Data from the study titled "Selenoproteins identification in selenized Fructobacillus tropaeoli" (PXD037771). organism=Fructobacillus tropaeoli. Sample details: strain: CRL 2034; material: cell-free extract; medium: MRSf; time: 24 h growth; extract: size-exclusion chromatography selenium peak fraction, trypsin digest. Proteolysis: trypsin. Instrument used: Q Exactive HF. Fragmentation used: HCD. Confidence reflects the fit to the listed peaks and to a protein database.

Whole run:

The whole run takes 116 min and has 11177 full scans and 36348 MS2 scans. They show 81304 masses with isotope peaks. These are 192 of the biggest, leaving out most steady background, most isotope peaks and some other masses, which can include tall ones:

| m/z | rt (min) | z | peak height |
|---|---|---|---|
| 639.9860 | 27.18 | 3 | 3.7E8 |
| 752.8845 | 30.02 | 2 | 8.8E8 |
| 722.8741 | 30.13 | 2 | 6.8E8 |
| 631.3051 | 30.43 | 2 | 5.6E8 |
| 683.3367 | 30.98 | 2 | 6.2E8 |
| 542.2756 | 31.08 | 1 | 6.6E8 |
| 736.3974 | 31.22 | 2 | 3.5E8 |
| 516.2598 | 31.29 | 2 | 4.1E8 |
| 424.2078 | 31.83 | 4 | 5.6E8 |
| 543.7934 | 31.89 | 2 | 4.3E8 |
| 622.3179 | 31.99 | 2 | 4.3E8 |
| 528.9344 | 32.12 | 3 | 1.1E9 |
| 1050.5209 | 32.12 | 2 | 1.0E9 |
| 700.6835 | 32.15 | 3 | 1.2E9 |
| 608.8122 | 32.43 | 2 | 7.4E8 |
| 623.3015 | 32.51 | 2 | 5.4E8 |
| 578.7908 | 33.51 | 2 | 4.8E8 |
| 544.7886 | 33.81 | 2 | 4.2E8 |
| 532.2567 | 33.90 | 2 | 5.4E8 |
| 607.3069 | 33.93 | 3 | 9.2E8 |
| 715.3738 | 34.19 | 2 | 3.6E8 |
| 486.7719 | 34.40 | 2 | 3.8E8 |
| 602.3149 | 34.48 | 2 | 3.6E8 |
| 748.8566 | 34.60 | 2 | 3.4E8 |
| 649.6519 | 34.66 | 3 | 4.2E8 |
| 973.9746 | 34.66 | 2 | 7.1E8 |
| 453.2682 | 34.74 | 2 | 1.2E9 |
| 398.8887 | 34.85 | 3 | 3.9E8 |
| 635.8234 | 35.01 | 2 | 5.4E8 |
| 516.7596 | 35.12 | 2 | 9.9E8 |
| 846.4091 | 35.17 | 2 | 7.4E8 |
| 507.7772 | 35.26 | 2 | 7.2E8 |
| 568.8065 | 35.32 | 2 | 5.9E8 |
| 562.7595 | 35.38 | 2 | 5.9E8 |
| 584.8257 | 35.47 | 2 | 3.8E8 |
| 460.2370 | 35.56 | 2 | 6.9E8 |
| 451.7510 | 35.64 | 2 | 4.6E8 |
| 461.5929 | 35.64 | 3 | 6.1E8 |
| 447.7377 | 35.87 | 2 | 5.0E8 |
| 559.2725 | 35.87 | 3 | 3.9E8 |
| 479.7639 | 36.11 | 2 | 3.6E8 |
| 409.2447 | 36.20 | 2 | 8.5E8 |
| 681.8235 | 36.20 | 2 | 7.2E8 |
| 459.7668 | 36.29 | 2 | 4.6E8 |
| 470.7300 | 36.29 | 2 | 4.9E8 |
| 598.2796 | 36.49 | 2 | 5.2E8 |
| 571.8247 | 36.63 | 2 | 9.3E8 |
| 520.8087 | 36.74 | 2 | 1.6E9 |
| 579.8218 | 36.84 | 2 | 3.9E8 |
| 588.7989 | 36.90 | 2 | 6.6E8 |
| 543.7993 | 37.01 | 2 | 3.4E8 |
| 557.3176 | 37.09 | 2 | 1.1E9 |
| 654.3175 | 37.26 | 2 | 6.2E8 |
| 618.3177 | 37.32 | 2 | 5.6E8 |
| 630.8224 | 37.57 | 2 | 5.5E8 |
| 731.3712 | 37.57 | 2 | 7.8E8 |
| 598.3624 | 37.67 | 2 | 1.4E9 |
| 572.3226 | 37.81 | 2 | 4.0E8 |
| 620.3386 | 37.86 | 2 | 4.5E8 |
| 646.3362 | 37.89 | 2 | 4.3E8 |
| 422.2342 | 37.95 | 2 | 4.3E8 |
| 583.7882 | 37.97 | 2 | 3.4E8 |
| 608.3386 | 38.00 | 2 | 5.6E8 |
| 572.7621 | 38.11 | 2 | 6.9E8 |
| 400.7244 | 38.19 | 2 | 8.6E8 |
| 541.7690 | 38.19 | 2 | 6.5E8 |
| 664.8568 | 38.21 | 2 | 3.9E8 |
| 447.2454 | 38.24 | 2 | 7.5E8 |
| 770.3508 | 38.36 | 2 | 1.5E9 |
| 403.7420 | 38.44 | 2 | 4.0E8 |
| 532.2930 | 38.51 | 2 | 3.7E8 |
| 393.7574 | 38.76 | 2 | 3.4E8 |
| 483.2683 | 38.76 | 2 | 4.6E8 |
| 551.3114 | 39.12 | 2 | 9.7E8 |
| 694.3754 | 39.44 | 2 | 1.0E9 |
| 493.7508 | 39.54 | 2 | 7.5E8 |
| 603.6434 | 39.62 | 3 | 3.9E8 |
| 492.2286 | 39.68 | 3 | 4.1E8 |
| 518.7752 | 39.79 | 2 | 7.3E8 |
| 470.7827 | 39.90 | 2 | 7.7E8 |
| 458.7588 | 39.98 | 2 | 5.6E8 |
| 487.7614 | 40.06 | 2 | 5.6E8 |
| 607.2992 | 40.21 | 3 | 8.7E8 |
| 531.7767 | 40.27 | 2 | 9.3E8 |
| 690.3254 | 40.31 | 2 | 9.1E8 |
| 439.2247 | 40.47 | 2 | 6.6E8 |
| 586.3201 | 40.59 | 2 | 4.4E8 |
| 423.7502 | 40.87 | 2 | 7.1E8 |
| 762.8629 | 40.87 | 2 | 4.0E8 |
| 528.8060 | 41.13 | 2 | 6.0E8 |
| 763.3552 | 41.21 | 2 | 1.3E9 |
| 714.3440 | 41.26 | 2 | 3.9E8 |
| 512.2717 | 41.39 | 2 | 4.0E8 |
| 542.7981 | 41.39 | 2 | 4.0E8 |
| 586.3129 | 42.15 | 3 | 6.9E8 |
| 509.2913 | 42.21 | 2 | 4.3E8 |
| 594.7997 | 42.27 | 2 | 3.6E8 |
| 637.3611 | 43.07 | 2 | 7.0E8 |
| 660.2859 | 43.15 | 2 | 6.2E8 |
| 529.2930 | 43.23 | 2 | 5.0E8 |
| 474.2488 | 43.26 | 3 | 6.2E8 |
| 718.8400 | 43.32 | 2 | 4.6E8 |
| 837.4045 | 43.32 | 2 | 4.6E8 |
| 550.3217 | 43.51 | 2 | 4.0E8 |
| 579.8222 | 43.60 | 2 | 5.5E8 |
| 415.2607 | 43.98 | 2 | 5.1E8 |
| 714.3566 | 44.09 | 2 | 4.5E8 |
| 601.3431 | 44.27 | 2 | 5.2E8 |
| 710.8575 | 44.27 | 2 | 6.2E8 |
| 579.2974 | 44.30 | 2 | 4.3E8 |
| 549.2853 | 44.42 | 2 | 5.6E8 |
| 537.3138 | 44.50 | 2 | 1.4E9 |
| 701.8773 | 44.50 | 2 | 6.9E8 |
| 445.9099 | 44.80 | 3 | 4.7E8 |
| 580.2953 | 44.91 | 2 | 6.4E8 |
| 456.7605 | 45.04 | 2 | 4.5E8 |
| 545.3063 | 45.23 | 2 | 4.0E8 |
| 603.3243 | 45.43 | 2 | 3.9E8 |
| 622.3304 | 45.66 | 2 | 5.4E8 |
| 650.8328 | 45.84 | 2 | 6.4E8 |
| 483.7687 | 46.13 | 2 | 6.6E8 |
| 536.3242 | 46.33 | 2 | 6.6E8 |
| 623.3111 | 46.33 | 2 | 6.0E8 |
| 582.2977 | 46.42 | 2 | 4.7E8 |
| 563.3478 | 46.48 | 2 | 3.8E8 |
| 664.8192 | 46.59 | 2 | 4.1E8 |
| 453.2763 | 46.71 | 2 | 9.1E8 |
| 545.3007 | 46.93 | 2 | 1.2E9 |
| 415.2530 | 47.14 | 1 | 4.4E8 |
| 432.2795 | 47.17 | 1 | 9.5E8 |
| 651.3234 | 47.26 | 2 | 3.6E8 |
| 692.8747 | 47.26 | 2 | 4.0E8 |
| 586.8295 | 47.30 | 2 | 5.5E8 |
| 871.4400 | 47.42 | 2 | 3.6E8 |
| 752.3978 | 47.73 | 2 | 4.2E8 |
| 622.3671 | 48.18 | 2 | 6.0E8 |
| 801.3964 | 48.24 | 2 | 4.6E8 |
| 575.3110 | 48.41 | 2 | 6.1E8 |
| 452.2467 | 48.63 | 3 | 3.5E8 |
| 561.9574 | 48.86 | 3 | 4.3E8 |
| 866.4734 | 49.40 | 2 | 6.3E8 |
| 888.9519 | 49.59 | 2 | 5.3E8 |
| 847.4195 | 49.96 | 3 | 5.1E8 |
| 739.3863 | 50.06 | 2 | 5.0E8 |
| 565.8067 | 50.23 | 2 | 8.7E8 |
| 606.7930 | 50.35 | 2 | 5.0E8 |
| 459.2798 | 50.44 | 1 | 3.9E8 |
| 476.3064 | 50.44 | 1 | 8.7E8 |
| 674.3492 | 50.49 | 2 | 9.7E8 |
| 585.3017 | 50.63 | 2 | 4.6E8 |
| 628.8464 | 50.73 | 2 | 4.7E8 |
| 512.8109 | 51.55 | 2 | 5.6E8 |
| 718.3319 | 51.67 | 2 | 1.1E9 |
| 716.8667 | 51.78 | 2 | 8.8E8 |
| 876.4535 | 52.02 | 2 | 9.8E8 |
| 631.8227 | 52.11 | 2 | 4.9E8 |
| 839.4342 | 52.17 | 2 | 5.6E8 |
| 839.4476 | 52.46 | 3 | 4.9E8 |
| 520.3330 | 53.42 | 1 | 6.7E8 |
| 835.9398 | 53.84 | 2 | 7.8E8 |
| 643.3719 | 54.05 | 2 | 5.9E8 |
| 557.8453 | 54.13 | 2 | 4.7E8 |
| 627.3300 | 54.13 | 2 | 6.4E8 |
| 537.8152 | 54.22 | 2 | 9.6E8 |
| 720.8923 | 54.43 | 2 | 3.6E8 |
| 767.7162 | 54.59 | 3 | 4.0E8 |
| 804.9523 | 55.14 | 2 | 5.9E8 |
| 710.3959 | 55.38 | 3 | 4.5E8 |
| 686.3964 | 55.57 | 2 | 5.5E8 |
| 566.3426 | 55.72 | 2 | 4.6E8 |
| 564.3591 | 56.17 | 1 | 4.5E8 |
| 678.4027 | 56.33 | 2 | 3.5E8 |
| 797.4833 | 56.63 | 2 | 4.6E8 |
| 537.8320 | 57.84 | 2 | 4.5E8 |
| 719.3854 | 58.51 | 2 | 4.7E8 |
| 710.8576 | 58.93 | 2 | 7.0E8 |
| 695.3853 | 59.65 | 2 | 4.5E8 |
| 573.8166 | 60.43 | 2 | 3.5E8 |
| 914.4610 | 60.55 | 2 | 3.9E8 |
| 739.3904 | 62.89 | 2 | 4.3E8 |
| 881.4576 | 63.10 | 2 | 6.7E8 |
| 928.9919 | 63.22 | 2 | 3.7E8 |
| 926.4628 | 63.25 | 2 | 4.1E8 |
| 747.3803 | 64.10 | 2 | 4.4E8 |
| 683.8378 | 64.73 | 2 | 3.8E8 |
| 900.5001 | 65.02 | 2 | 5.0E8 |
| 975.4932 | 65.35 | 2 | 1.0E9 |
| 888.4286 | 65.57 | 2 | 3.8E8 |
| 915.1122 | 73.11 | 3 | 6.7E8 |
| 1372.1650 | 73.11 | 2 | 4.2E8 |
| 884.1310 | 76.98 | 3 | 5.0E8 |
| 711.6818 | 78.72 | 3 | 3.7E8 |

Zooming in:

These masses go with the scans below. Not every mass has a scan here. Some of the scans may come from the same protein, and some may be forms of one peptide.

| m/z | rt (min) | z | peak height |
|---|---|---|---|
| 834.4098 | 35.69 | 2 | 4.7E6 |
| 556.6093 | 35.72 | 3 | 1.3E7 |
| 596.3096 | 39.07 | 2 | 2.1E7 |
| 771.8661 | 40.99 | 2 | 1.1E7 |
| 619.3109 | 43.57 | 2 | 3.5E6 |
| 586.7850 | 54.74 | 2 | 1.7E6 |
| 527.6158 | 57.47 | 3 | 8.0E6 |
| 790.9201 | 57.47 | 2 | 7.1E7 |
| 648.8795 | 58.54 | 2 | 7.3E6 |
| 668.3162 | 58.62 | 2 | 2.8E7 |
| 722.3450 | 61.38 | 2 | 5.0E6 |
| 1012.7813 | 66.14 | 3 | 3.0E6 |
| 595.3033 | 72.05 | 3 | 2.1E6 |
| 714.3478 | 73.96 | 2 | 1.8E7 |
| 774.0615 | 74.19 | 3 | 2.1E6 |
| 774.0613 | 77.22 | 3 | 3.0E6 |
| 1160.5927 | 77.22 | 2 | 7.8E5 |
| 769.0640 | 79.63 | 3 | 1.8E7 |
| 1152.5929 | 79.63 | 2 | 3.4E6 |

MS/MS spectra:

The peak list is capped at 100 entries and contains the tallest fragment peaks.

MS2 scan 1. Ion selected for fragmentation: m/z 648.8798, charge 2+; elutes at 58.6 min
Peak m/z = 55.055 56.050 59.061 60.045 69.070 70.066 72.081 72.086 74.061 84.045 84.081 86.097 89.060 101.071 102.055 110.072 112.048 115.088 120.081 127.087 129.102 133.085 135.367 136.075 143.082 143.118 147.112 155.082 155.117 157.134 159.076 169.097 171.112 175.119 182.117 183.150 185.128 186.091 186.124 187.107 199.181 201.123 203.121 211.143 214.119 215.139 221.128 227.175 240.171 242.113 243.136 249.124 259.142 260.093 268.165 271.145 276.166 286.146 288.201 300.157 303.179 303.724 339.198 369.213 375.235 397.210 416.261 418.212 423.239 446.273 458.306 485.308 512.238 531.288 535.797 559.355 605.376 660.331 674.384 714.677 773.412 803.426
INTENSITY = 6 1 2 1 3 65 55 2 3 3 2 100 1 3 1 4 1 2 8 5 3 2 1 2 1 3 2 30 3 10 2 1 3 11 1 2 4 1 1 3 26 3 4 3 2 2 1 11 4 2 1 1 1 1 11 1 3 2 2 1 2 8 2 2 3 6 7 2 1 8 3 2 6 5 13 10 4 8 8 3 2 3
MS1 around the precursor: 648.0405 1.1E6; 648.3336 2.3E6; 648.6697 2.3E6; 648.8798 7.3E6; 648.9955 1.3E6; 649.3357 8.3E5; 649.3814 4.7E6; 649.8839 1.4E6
Annotated peaks: y1 +R 175.119 | y2 +T 276.166 | y3 +V 375.235 | y4 +A 446.273 | y5 +L 559.355 | y6 +D 674.384 | y7 +E 803.426 | y10 2+ +PGL 535.797 | b2 +IL 227.175 | y2-NH3 259.142 | a2 199.181 | int. PG-CO 127.087 | int. GL-CO 143.118 | int. PG 155.082 | int. LA-CO 157.134 | int. GL 171.112 | int. LP-CO 183.150 | int. LA 185.128 | int. VT 201.123 | int. LP 211.143 | int. LE-CO 215.139 | int. LE 243.136 | int. LPG 268.165 | int. GLE 300.157 | int. PGLE 397.210 | int. PGLED 512.238 | P immonium 70.066 | V immonium 72.081 | T immonium 74.061 | E-H2O immonium 84.045 | L/I immonium 86.097 | E immonium 102.055
ID: ILPGLEDLAVTR
Probability: 99%

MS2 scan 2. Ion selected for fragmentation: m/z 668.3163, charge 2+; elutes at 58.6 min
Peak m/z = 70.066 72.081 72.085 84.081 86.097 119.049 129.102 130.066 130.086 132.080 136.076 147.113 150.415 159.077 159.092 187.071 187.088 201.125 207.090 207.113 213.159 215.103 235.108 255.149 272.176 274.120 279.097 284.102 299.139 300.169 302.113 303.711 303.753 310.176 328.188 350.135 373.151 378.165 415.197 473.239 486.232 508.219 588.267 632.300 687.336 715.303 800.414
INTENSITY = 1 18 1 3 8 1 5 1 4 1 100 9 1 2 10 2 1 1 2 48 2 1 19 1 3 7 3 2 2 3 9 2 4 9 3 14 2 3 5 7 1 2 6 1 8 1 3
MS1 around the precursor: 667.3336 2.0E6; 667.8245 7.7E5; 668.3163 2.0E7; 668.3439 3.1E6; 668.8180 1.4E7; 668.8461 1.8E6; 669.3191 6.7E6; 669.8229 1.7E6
Annotated peaks: y1 +K 147.113 | y2 +Y 310.176 | y3 +Y 473.239 | y4 +D 588.267 | y5 +V 687.336 | y6 +L 800.414 | b2 +YA 235.108 | b3 +D 350.135 | y1-H2O 129.102 | y1-NH3 130.086 | a2 207.113 | int. AD-CO 159.077 | int. AD 187.071 | int. LV 213.159 | int. VD 215.103 | int. WL-CO 272.176 | int. DW-CO 274.120 | int. DY 279.097 | int. WL 300.169 | int. DW 302.113 | int. LVD 328.188 | int. ADW 373.151 | int. VDY 378.165 | int. DWL 415.197 | int. ADWL 486.232 | V immonium 72.081 | K-NH3 immonium 84.081 | L/I immonium 86.097 | Y immonium 136.076 | W immonium 159.092
ID: YADWLVDYYK
Probability: 99%

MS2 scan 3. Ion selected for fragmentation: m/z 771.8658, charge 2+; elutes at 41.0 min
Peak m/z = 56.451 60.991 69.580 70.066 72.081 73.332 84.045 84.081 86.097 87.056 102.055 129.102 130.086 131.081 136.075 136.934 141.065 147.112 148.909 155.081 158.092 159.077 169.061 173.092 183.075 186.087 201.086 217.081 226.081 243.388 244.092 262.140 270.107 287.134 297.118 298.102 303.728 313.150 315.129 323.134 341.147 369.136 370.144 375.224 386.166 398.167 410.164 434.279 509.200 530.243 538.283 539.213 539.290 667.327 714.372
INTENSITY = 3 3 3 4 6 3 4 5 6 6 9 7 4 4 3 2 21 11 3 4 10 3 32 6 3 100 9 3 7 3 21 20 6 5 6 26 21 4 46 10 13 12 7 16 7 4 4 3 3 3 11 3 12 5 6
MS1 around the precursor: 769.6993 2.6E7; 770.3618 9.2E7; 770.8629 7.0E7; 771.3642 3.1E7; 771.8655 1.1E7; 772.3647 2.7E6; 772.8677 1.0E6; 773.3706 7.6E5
Annotated peaks: y1 +K 147.112 | y2 +D 262.140 | y3 +L 375.224 | y4 +Y 538.283 | y5 +E 667.327 | b2 +AN 186.087 | b3 +E 315.129 | b4 +A 386.166 | y1-H2O 129.102 | y1-NH3 130.086 | b2-NH3 169.061 | b3-H2O 297.118 | b3-NH3 298.102 | b4-NH3 369.136 | a2 158.092 | a3 287.134 | int. GT-CO 131.081 | int. GT-H2O 141.065 | int. GT 159.077 | int. EA-CO 173.092 | int. EA-H2O 183.075 | int. EA 201.086 | int. SE 217.081 | int. NE-H2O 226.081 | int. NE 244.092 | E-H2O immonium 84.045 | K-NH3 immonium 84.081 | L/I immonium 86.097 | N immonium 87.056 | E immonium 102.055 | Y immonium 136.075 | y4 isotope 539.290
ID: ANEAGTSEIEYLDK as its M+3 isotope
Probability: 99%

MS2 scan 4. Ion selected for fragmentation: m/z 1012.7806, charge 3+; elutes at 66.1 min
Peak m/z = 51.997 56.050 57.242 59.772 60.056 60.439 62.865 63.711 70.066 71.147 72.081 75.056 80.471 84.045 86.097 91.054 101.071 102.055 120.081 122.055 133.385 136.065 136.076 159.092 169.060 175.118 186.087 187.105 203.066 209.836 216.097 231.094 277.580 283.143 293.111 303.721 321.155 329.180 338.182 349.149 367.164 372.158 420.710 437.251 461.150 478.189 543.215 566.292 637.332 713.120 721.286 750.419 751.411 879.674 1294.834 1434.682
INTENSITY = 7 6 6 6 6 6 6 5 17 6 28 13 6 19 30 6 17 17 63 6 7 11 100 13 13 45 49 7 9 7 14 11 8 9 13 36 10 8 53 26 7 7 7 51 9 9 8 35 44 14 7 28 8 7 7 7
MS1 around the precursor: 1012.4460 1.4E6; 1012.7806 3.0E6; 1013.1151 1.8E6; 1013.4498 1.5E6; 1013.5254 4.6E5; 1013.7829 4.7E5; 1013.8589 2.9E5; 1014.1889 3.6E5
Annotated peaks: y1 +R 175.118 | y2 +Y 338.182 | y3 +V 437.251 | y4 +E 566.292 | y5 +A 637.332 | y6 +L 750.419 | b2 +GQ 186.087 | b3 +Y 349.149 | b4 +E 478.189 | b6 +GW 721.286 | b2-NH3 169.060 | a3 321.155 | int. SD 203.066 | int. SQ 216.097 | int. YE 293.111 | int. SQL 329.180 | int. SDEE 461.150 | V immonium 72.081 | E-H2O immonium 84.045 | L/I immonium 86.097 | Q immonium 101.071 | E immonium 102.055 | F immonium 120.081 | Y immonium 136.076 | W immonium 159.092
ID: GQYEGWYSVSDEEYFTESQLAEVYR as its M+1 isotope
Probability: 90%

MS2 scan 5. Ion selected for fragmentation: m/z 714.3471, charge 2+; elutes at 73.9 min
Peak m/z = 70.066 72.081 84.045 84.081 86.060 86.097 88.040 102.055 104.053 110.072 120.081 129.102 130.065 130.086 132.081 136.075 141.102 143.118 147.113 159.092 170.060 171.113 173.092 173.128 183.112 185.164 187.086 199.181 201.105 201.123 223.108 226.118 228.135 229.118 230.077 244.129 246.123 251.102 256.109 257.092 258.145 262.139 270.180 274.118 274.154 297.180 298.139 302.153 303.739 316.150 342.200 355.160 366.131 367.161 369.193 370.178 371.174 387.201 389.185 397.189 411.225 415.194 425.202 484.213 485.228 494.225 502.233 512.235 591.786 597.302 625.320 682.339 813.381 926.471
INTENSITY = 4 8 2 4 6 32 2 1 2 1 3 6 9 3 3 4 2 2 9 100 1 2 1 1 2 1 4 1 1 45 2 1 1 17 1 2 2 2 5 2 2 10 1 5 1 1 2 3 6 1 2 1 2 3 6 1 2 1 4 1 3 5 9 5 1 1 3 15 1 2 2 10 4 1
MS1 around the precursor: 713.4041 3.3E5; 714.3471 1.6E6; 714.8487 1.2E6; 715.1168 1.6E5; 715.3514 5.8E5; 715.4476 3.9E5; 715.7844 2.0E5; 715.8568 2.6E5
Annotated peaks: y1 +K 147.113 | y2 +D 262.139 | y3 +Y 425.202 | y4 +S 512.235 | y5 +I 625.320 | y6 +G 682.339 | y7 +M 813.381 | y8 +L 926.471 | b2 +DL 229.118 | b3 +W 415.194 | b4 +S 502.233 | y1-H2O 129.102 | y1-NH3 130.086 | y2-H2O 244.129 | y4-H2O 494.225 | b3-H2O 397.189 | b4-H2O 484.213 | b5-H2O 597.302 | a1 88.040 | a2 201.123 | a3 387.201 | int. GI-CO 143.118 | int. GI 171.113 | int. SY-CO 223.108 | int. WS-CO 246.123 | int. SY 251.102 | int. WS-H2O 256.109 | int. GIS 258.145 | int. WS 274.118 | int. LMG 302.153 | int. SYD 366.131 | int. SLMG 389.185 | K-NH3 immonium 84.081 | L/I immonium 86.097 | M immonium 104.053 | Y immonium 136.075 | W immonium 159.092
ID: DLWSLMGISYDK
Probability: 99%

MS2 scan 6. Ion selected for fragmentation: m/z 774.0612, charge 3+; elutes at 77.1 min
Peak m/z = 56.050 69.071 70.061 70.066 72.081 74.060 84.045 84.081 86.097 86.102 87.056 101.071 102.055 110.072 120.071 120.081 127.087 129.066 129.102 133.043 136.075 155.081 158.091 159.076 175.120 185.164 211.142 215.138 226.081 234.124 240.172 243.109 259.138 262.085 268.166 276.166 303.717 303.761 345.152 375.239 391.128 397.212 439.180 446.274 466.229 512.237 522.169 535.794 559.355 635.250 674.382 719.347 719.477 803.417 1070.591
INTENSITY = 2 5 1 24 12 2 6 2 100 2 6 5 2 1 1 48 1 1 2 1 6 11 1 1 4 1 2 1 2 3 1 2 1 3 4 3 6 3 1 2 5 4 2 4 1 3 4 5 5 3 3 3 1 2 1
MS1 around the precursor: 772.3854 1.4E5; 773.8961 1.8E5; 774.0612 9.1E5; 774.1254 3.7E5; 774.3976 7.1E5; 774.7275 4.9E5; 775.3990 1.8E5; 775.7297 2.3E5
Against scan 1, the neutral mass is about 1023.42 Da heavier. Recurring here: that scan's y1, y2, y3, y4, y5, y6, y7 and y10 2+.
Annotated peaks: y1 +R 175.120 | y2 +T 276.166 | y3 +V 375.239 | y4 +A 446.274 | y5 +L 559.355 | y6 +D 674.382 | y7 +E 803.417 | y10 +PGL 1070.591 | y10 2+ 535.794 | b2 +M[Oxidation]N 262.085 | b3 +E 391.128 | b4 +M 522.169 | b5 +L 635.250 | y1-NH3 158.091 | y2-NH3 259.138 | int. PG-CO 127.087 | int. PG 155.081 | int. LP 211.142 | int. QN 243.109 | int. LPG 268.166 | int. PGLED 512.237 | P immonium 70.066 | V immonium 72.081 | T immonium 74.060 | E-H2O immonium 84.045 | L/I immonium 86.097 | N immonium 87.056 | Q immonium 101.071 | E immonium 102.055 | F immonium 120.081
ID: M[Oxidation]NEMLQNFILPGLEDLAVTR
Probability: 99%

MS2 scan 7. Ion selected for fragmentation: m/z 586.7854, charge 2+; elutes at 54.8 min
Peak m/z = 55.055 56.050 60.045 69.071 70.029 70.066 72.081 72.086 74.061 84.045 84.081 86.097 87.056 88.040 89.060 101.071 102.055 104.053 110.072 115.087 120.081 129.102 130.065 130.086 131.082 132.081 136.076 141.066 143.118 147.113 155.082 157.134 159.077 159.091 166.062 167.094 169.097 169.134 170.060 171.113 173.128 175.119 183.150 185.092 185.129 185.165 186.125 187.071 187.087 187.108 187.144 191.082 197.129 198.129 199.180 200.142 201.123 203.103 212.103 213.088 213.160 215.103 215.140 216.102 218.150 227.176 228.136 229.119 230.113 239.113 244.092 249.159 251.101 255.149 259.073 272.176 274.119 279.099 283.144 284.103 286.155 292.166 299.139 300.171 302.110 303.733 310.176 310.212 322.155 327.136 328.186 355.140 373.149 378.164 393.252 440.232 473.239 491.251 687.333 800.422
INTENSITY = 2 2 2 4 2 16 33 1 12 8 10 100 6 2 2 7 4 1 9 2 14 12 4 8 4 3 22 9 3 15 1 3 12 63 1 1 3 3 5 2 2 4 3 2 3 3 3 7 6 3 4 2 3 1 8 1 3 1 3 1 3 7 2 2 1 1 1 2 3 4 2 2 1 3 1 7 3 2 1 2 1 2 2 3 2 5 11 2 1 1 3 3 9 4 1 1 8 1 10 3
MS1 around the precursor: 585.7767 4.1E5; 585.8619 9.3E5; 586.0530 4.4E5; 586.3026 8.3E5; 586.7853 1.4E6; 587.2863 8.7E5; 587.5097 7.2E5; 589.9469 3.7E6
Relative to scan 2, the neutral mass is about 163.06 Da lighter. Shared peaks include scan 2's y1, y2, y3, y5 and y6. Moved by the same mass: scan 2's b3 to 187.071 (b2 here).
Annotated peaks: y1 +K 147.113 | y2 +Y 310.176 | y3 +Y 473.239 | y5 +VD 687.333 | y6 +L 800.422 | b2 +AD 187.071 | b3 +W 373.149 | y1-H2O 129.102 | y1-NH3 130.086 | y2-H2O 292.166 | b3-H2O 355.140 | a2 159.077 | int. LV-CO 185.165 | int. VD-CO 187.108 | int. LV 213.160 | int. VD 215.103 | int. DY-CO 251.101 | int. WL-CO 272.176 | int. DY 279.099 | int. YY-CO 299.139 | int. WL 300.171 | int. YY 327.136 | int. LVD 328.186 | int. VDY 378.164 | int. LVDY 491.251 | V immonium 72.081 | K-NH3 immonium 84.081 | L/I immonium 86.097 | D immonium 88.040 | Y immonium 136.076 | W immonium 159.091
ID: ADWLVDYYK
Probability: 99%

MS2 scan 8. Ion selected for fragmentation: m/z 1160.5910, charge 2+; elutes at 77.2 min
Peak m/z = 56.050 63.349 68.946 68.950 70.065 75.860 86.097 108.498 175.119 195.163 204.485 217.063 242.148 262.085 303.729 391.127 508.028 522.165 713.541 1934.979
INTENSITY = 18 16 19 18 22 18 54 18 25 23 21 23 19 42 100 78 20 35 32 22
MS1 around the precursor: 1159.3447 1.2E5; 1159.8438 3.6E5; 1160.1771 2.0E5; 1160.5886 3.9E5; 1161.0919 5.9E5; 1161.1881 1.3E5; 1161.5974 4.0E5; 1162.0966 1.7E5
The same neutral mass as scan 6, in a different charge state and at about the same time. Shared peaks include that scan's b2, b3, b4 and y1.
Annotated peaks: y1 +R 175.119 | b2 +M[Oxidation]N 262.085 | b3 +E 391.127 | b4 +M 522.165 | int. LQ 242.148 | P immonium 70.065 | L/I immonium 86.097
ID: M[Oxidation]NEMLQNFILPGLEDLAVTR
Probability: 60%
Runners-up: something unlisted (40%)

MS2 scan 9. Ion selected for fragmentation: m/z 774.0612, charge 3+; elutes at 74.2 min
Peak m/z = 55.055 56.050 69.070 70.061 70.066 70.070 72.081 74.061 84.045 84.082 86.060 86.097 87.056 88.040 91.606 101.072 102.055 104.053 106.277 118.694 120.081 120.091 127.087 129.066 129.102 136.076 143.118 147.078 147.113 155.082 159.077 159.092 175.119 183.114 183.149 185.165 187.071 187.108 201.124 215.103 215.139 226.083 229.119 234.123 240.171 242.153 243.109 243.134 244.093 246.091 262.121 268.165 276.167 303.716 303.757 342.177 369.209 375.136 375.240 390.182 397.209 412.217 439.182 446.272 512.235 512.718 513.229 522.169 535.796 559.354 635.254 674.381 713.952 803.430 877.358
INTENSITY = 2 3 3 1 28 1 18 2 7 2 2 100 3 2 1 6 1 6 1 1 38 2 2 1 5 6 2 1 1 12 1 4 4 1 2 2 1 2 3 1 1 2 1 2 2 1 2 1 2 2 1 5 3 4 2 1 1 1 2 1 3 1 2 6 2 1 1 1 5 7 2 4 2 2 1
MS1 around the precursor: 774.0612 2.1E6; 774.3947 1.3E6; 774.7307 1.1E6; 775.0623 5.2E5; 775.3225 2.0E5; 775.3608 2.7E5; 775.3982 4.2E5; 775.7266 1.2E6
Same precursor as scan 6, but 3 min earlier. A modification may sit on another residue here, which would move the fragments between the two sites. The peaks in common include that scan's y1, y2, y3, y4, y5, y6, y7 and y10 2+.
Annotated peaks: y1 +R 175.119 | y2 +T 276.167 | y3 +V 375.240 | y4 +A 446.272 | y5 +L 559.354 | y6 +D 674.381 | y7 +E 803.430 | y10 2+ +PGL 535.796 | b2 +MN 246.091 | b3 +E 375.136 | b4 +M[Oxidation] 522.169 | b5 +L 635.254 | b7 +QN 877.358 | int. PG-CO 127.087 | int. PG 155.082 | int. VT-H2O 183.114 | int. VT 201.124 | int. LE-CO 215.139 | int. NE-H2O 226.083 | int. DL 229.119 | int. NF-CO 234.123 | int. QN 243.109 | int. LE 243.134 | int. NE 244.093 | int. NF 262.121 | int. LPG 268.165 | int. PGLE 397.209 | int. PGLED 512.235 | P immonium 70.066 | V immonium 72.081 | T immonium 74.061 | E-H2O immonium 84.045 | L/I immonium 86.097 | N immonium 87.056 | D immonium 88.040 | Q immonium 101.072 | E immonium 102.055 | M immonium 104.053 | F immonium 120.081
ID: MNEM[Oxidation]LQNFILPGLEDLAVTR
Probability: 98%

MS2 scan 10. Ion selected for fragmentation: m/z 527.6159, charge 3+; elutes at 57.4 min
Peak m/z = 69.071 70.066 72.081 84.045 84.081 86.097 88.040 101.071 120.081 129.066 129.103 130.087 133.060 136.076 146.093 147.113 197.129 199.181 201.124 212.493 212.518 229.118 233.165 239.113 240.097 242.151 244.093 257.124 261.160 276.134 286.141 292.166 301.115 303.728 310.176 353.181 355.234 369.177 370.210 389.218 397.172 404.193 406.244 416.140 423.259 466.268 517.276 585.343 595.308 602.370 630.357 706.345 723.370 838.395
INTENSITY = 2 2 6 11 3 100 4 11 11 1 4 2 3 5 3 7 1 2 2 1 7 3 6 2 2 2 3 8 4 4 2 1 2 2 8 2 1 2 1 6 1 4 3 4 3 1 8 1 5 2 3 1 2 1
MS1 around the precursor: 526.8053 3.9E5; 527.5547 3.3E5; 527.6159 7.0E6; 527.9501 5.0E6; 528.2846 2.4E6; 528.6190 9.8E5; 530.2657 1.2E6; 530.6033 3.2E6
Annotated peaks: y1 +K 147.113 | y2 +Y 310.176 | y3 +I 423.259 | y5 +GD 595.308 | y6 +Q 723.370 | y7 +D 838.395 | b2 +IF 261.160 | b3 +Q 389.218 | b4 +Q 517.276 | b5 +L 630.357 | y1-H2O 129.103 | y1-NH3 130.087 | y2-H2O 292.166 | y6-NH3 706.345 | y6-H2O 2+ 353.181 | a2 233.165 | a5 602.370 | int. LD-CO 201.124 | int. LD 229.118 | int. QL 242.151 | int. DQ 244.093 | int. QQ 257.124 | int. FQ 276.134 | int. GDI 286.141 | int. DQG 301.115 | int. QLL 355.234 | int. QQL 370.210 | int. FQQ 404.193 | int. DQGD 416.140 | Q-NH3 immonium 84.045 | K-NH3 immonium 84.081 | L/I immonium 86.097 | D immonium 88.040 | Q immonium 101.071 | F immonium 120.081 | Y immonium 136.076
ID: IFQQLLDQGDIYK
Probability: 99%

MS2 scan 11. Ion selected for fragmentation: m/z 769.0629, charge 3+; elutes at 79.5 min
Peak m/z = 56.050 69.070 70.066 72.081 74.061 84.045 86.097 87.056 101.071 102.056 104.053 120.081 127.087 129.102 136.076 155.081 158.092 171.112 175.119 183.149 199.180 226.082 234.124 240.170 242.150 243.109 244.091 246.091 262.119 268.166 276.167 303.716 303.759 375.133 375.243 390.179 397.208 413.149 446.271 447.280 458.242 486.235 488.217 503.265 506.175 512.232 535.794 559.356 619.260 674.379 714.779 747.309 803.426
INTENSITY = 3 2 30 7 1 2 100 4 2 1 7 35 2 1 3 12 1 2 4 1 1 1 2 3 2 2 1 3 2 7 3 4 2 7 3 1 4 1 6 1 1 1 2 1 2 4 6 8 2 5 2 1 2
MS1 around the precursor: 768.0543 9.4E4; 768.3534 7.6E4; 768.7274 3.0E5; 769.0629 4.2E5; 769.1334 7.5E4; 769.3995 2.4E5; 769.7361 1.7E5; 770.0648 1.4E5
Annotated peaks: y1 +R 175.119 | y2 +T 276.167 | y4 +AV 446.271 | y5 +L 559.356 | y6 +D 674.379 | y7 +E 803.426 | y10 2+ +PGL 535.794 | b2 +MN 246.091 | b3 +E 375.133 | b4 +M 506.175 | b5 +L 619.260 | b6 +Q 747.309 | y1-NH3 158.092 | int. PG-CO 127.087 | int. PG 155.081 | int. GL 171.112 | int. NE-H2O 226.082 | int. NF-CO 234.124 | int. LQ 242.150 | int. QN 243.109 | int. NE 244.091 | int. NF 262.119 | int. LPG 268.166 | int. QNF 390.179 | int. PGLE 397.208 | int. NEML 488.217 | int. LQNF 503.265 | int. PGLED 512.232 | P immonium 70.066 | V immonium 72.081 | T immonium 74.061 | E-H2O immonium 84.045 | L/I immonium 86.097 | N immonium 87.056 | Q immonium 101.071 | E immonium 102.056 | M immonium 104.053 | F immonium 120.081
ID: MNEMLQNFILPGLEDLAVTR as its M+1 isotope
Probability: 98%

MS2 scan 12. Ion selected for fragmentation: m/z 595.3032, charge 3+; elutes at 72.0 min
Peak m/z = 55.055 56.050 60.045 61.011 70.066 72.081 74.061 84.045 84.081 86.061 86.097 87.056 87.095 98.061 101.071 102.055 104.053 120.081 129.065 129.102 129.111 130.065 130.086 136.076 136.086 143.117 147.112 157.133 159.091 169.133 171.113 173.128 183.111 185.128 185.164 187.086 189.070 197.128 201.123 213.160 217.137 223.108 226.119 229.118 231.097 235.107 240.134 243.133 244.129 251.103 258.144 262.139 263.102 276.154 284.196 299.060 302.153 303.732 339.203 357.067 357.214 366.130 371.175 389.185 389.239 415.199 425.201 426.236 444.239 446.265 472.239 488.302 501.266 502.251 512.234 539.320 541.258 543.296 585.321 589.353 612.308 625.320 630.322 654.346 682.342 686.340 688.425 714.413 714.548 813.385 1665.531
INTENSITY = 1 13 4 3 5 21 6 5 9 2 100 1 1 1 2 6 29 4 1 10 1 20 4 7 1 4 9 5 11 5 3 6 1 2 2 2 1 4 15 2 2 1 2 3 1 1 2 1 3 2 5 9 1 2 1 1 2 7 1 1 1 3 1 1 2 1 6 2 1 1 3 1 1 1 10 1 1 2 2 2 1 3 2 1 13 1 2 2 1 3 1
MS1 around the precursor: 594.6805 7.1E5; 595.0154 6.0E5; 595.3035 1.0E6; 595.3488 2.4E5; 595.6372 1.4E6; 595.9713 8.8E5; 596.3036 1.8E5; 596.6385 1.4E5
Relative to scan 5, this peptide measures about 356.21 Da heavier. Shared peaks include scan 5's b2, y1, y2, y3, y4, y5, y6 and y7.
Annotated peaks: y1 +K 147.112 | y1 2+ 74.061 | y2 +D 262.139 | y3 +Y 425.201 | y4 +S 512.234 | y5 +I 625.320 | y6 +G 682.342 | y7 +M 813.385 | b2 +DI 229.118 | b3 +K 357.214 | b4 +D 472.239 | b5 +L 585.321 | y1-H2O 129.102 | y1-NH3 130.086 | y2-H2O 244.129 | b3-H2O 339.203 | a2 201.123 | int. GI-CO 143.117 | int. GI 171.113 | int. MG 189.070 | int. SY-CO 223.108 | int. GIS-H2O 240.134 | int. SY 251.103 | int. GIS 258.144 | int. LMG 302.153 | int. SYD 366.130 | int. SLMG 389.185 | int. DLW 415.199 | int. KDLW 543.296 | S immonium 60.045 | K-NH3 immonium 84.081 | L/I immonium 86.097 | M immonium 104.053 | Y immonium 136.076 | W immonium 159.091
ID: DIKDLWSLMGISYDK
Probability: 99%

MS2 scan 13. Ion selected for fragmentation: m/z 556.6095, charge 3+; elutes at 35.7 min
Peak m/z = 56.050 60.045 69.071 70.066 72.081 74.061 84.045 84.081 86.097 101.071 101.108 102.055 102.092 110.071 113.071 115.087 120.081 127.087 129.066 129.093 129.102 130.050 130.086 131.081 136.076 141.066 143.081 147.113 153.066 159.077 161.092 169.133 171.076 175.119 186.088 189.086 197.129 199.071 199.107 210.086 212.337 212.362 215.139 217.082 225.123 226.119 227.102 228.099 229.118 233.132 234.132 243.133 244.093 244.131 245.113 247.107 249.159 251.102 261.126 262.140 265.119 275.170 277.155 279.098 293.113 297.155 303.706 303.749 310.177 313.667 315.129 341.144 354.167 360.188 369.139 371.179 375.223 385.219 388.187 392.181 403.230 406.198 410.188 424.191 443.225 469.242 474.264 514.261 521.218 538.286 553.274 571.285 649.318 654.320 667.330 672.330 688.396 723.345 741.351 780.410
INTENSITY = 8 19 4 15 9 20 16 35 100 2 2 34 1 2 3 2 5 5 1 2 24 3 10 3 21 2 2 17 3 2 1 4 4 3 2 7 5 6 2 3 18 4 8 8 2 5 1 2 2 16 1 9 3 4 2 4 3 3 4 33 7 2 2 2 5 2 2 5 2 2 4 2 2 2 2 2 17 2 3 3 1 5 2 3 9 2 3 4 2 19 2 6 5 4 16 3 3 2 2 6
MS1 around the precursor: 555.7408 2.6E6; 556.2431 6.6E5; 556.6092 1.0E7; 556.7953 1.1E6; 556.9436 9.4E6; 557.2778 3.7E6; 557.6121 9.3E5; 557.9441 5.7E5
Annotated peaks: y1 +K 147.113 | y1 2+ 74.061 | y2 +D 262.140 | y3 +L 375.223 | y4 +Y 538.286 | y5 +E 667.330 | y6 +I 780.410 | b4 443.225 | b5 +A 514.261 | b6 +G 571.285 | b7 +T 672.330 | y1-H2O 129.102 | y1-NH3 130.086 | y2-H2O 244.131 | y2-NH3 245.113 | y5-H2O 649.318 | b3-NH3 297.155 | b6-H2O 553.274 | b7-H2O 654.320 | b8-H2O 741.351 | b8-H2O 2+ 371.179 | a1 101.108 | int. AG-CO 101.071 | int. AG 129.066 | int. GT-CO 131.081 | int. GT-H2O 141.066 | int. GT 159.077 | int. TS-CO 161.092 | int. TS-H2O 171.076 | int. AN 186.088 | int. TS 189.086 | int. SE-H2O 199.071 | int. EI-CO 215.139 | int. SE 217.082 | int. EI-H2O 225.123 | int. LD 229.118 | int. EI 243.133 | int. NE 244.093 | int. YL-CO 249.159 | int. EY-CO 265.119 | int. YL 277.155 | int. EY 293.113 | int. ANE 315.129 | int. IEY-H2O 388.187 | int. YLD 392.181 | int. IEY 406.198 | S immonium 60.045 | E-H2O immonium 84.045 | K-NH3 immonium 84.081 | L/I immonium 86.097 | E immonium 102.055 | Y immonium 136.076
ID: KANEAGTSEIEYLDK
Probability: 99%

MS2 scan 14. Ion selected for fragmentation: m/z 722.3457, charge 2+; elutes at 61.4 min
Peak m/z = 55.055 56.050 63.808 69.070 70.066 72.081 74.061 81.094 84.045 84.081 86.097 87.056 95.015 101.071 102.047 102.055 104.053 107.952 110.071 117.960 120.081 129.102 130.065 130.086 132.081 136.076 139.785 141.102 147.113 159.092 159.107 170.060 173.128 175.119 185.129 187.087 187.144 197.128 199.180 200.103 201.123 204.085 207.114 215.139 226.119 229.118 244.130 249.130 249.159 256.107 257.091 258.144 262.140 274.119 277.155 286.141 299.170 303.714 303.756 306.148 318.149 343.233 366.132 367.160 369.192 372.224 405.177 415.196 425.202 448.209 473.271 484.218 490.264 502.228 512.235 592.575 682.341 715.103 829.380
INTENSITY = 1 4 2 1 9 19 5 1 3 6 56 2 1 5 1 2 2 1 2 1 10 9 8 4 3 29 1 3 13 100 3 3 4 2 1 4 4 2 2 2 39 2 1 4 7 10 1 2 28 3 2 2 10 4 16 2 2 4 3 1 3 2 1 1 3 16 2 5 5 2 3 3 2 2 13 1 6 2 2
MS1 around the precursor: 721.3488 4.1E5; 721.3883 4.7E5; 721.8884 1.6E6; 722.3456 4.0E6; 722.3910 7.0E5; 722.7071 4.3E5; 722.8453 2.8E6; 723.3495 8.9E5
Compared with scan 5, this peptide measures about 16.00 Da heavier. Recurring here: that scan's b2, b3, b4, y1, y2, y3, y4 and y6. Shifted by that mass: scan 5's y7 to 829.380.
Annotated peaks: y1 +K 147.113 | y2 +D 262.140 | y3 +Y 425.202 | y4 +S 512.235 | y6 +GI 682.341 | y7 +M[Oxidation] 829.380 | b2 +DL 229.118 | b3 +W 415.196 | b4 +S 502.228 | y1-H2O 129.102 | y1-NH3 130.086 | y2-H2O 244.130 | b4-H2O 484.218 | a2 201.123 | int. WS-H2O 256.107 | int. GIS 258.144 | int. WS 274.119 | int. LM[Oxidation]G 318.149 | int. SYD 366.132 | int. SLM[Oxidation]G 405.177 | K-NH3 immonium 84.081 | L/I immonium 86.097 | M immonium 104.053 | Y immonium 136.076 | W immonium 159.092
ID: DLWSLM[Oxidation]GISYDK
Probability: 99%

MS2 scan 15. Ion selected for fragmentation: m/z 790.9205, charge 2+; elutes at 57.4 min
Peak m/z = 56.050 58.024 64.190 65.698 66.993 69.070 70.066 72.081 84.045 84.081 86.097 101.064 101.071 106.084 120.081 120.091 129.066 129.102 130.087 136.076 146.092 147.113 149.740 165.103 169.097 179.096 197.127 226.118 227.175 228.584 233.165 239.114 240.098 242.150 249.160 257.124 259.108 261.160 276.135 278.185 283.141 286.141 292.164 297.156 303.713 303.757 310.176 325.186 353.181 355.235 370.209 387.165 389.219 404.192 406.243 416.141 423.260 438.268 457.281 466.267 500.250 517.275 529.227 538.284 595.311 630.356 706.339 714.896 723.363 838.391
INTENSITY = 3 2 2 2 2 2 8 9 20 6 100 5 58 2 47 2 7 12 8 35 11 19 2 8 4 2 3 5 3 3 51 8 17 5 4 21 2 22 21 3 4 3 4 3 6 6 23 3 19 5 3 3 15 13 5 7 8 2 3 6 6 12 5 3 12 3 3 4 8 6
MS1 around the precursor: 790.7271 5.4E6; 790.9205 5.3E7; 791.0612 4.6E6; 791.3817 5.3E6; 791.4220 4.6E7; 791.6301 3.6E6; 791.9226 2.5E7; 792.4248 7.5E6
The same neutral mass as scan 10, at another charge and at about the same time. Shared peaks include that scan's b4, b5, y1, y2, y3, y5, y6 and y7.
Annotated peaks: y1 +K 147.113 | y2 +Y 310.176 | y3 +I 423.260 | y4 +D 538.284 | y5 +G 595.311 | y6 +Q 723.363 | y7 +D 838.391 | b2 +IF 261.160 | b3 +Q 389.219 | b4 +Q 517.275 | b5 +L 630.356 | y1-H2O 129.102 | y1-NH3 130.087 | y2-H2O 292.164 | y6-NH3 706.339 | y6-H2O 2+ 353.181 | b4-NH3 500.250 | a2 233.165 | int. LL 227.175 | int. QL 242.150 | int. QQ 257.124 | int. FQ 276.135 | int. GDI 286.141 | int. QLL 355.235 | int. QQL 370.209 | int. FQQ 404.192 | int. DQGD 416.141 | Q-NH3 immonium 84.045 | K-NH3 immonium 84.081 | L/I immonium 86.097 | Q immonium 101.071 | F immonium 120.081 | Y immonium 136.076
ID: IFQQLLDQGDIYK
Probability: 99%

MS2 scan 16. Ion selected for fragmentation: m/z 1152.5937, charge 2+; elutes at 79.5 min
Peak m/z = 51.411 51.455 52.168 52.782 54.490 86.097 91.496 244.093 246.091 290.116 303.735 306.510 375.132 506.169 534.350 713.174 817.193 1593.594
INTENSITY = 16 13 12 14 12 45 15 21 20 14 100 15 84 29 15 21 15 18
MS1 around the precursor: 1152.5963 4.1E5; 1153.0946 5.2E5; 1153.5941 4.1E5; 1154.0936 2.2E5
Against scan 6, this peptide measures about 15.99 Da lighter. Moved by the same mass: that scan's b2 to 246.091, b3 to 375.132, b4 to 506.169.
Annotated peaks: b2 +MN 246.091 | b3 +E 375.132 | b4 +M 506.169 | L/I immonium 86.097
ID: MNEMLQNFILPGLEDLAVTR
Probability: 60%
Runners-up: something unlisted (40%)

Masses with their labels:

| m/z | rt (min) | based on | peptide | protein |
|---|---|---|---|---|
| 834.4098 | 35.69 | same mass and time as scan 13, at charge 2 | KANEAGTSEIEYLDK | metG |
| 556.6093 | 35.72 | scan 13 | KANEAGTSEIEYLDK | metG |
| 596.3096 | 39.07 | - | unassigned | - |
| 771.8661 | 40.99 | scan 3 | ANEAGTSEIEYLDK as its M+3 isotope | metG |
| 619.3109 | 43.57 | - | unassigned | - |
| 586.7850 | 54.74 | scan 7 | ADWLVDYYK | metG |
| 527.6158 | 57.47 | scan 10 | IFQQLLDQGDIYK | metG |
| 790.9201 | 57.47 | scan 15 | IFQQLLDQGDIYK | metG |
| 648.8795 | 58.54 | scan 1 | ILPGLEDLAVTR | metG |
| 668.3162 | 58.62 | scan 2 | YADWLVDYYK | metG |
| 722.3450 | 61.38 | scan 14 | DLWSLM[Oxidation]GISYDK | metG |
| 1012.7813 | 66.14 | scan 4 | GQYEGWYSVSDEEYFTESQLAEVYR as its M+1 isotope | metG |
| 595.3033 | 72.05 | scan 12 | DIKDLWSLMGISYDK | metG |
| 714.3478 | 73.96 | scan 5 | DLWSLMGISYDK | metG |
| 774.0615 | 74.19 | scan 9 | MNEM[Oxidation]LQNFILPGLEDLAVTR | metG |
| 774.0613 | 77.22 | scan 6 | M[Oxidation]NEMLQNFILPGLEDLAVTR | metG |
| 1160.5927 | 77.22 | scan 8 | M[Oxidation]NEMLQNFILPGLEDLAVTR (uncertain) | metG, if the peptide is right |
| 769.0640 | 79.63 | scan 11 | MNEMLQNFILPGLEDLAVTR as its M+1 isotope | metG |
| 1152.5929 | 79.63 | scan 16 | MNEMLQNFILPGLEDLAVTR (uncertain) | metG, if the peptide is right |

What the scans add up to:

- Scans 1, 2, 3, 4, 5, 6, 7, 9, 10, 11, 12, 13, 14 and 15: 10 peptides of Methionine--tRNA ligase (metG, A0A3F3HG39). These scans cover residues 61-75, 79-93, 109-146, 178-187 and 199-218 of its 680 residues. Scans 8 and 16 may belong here too.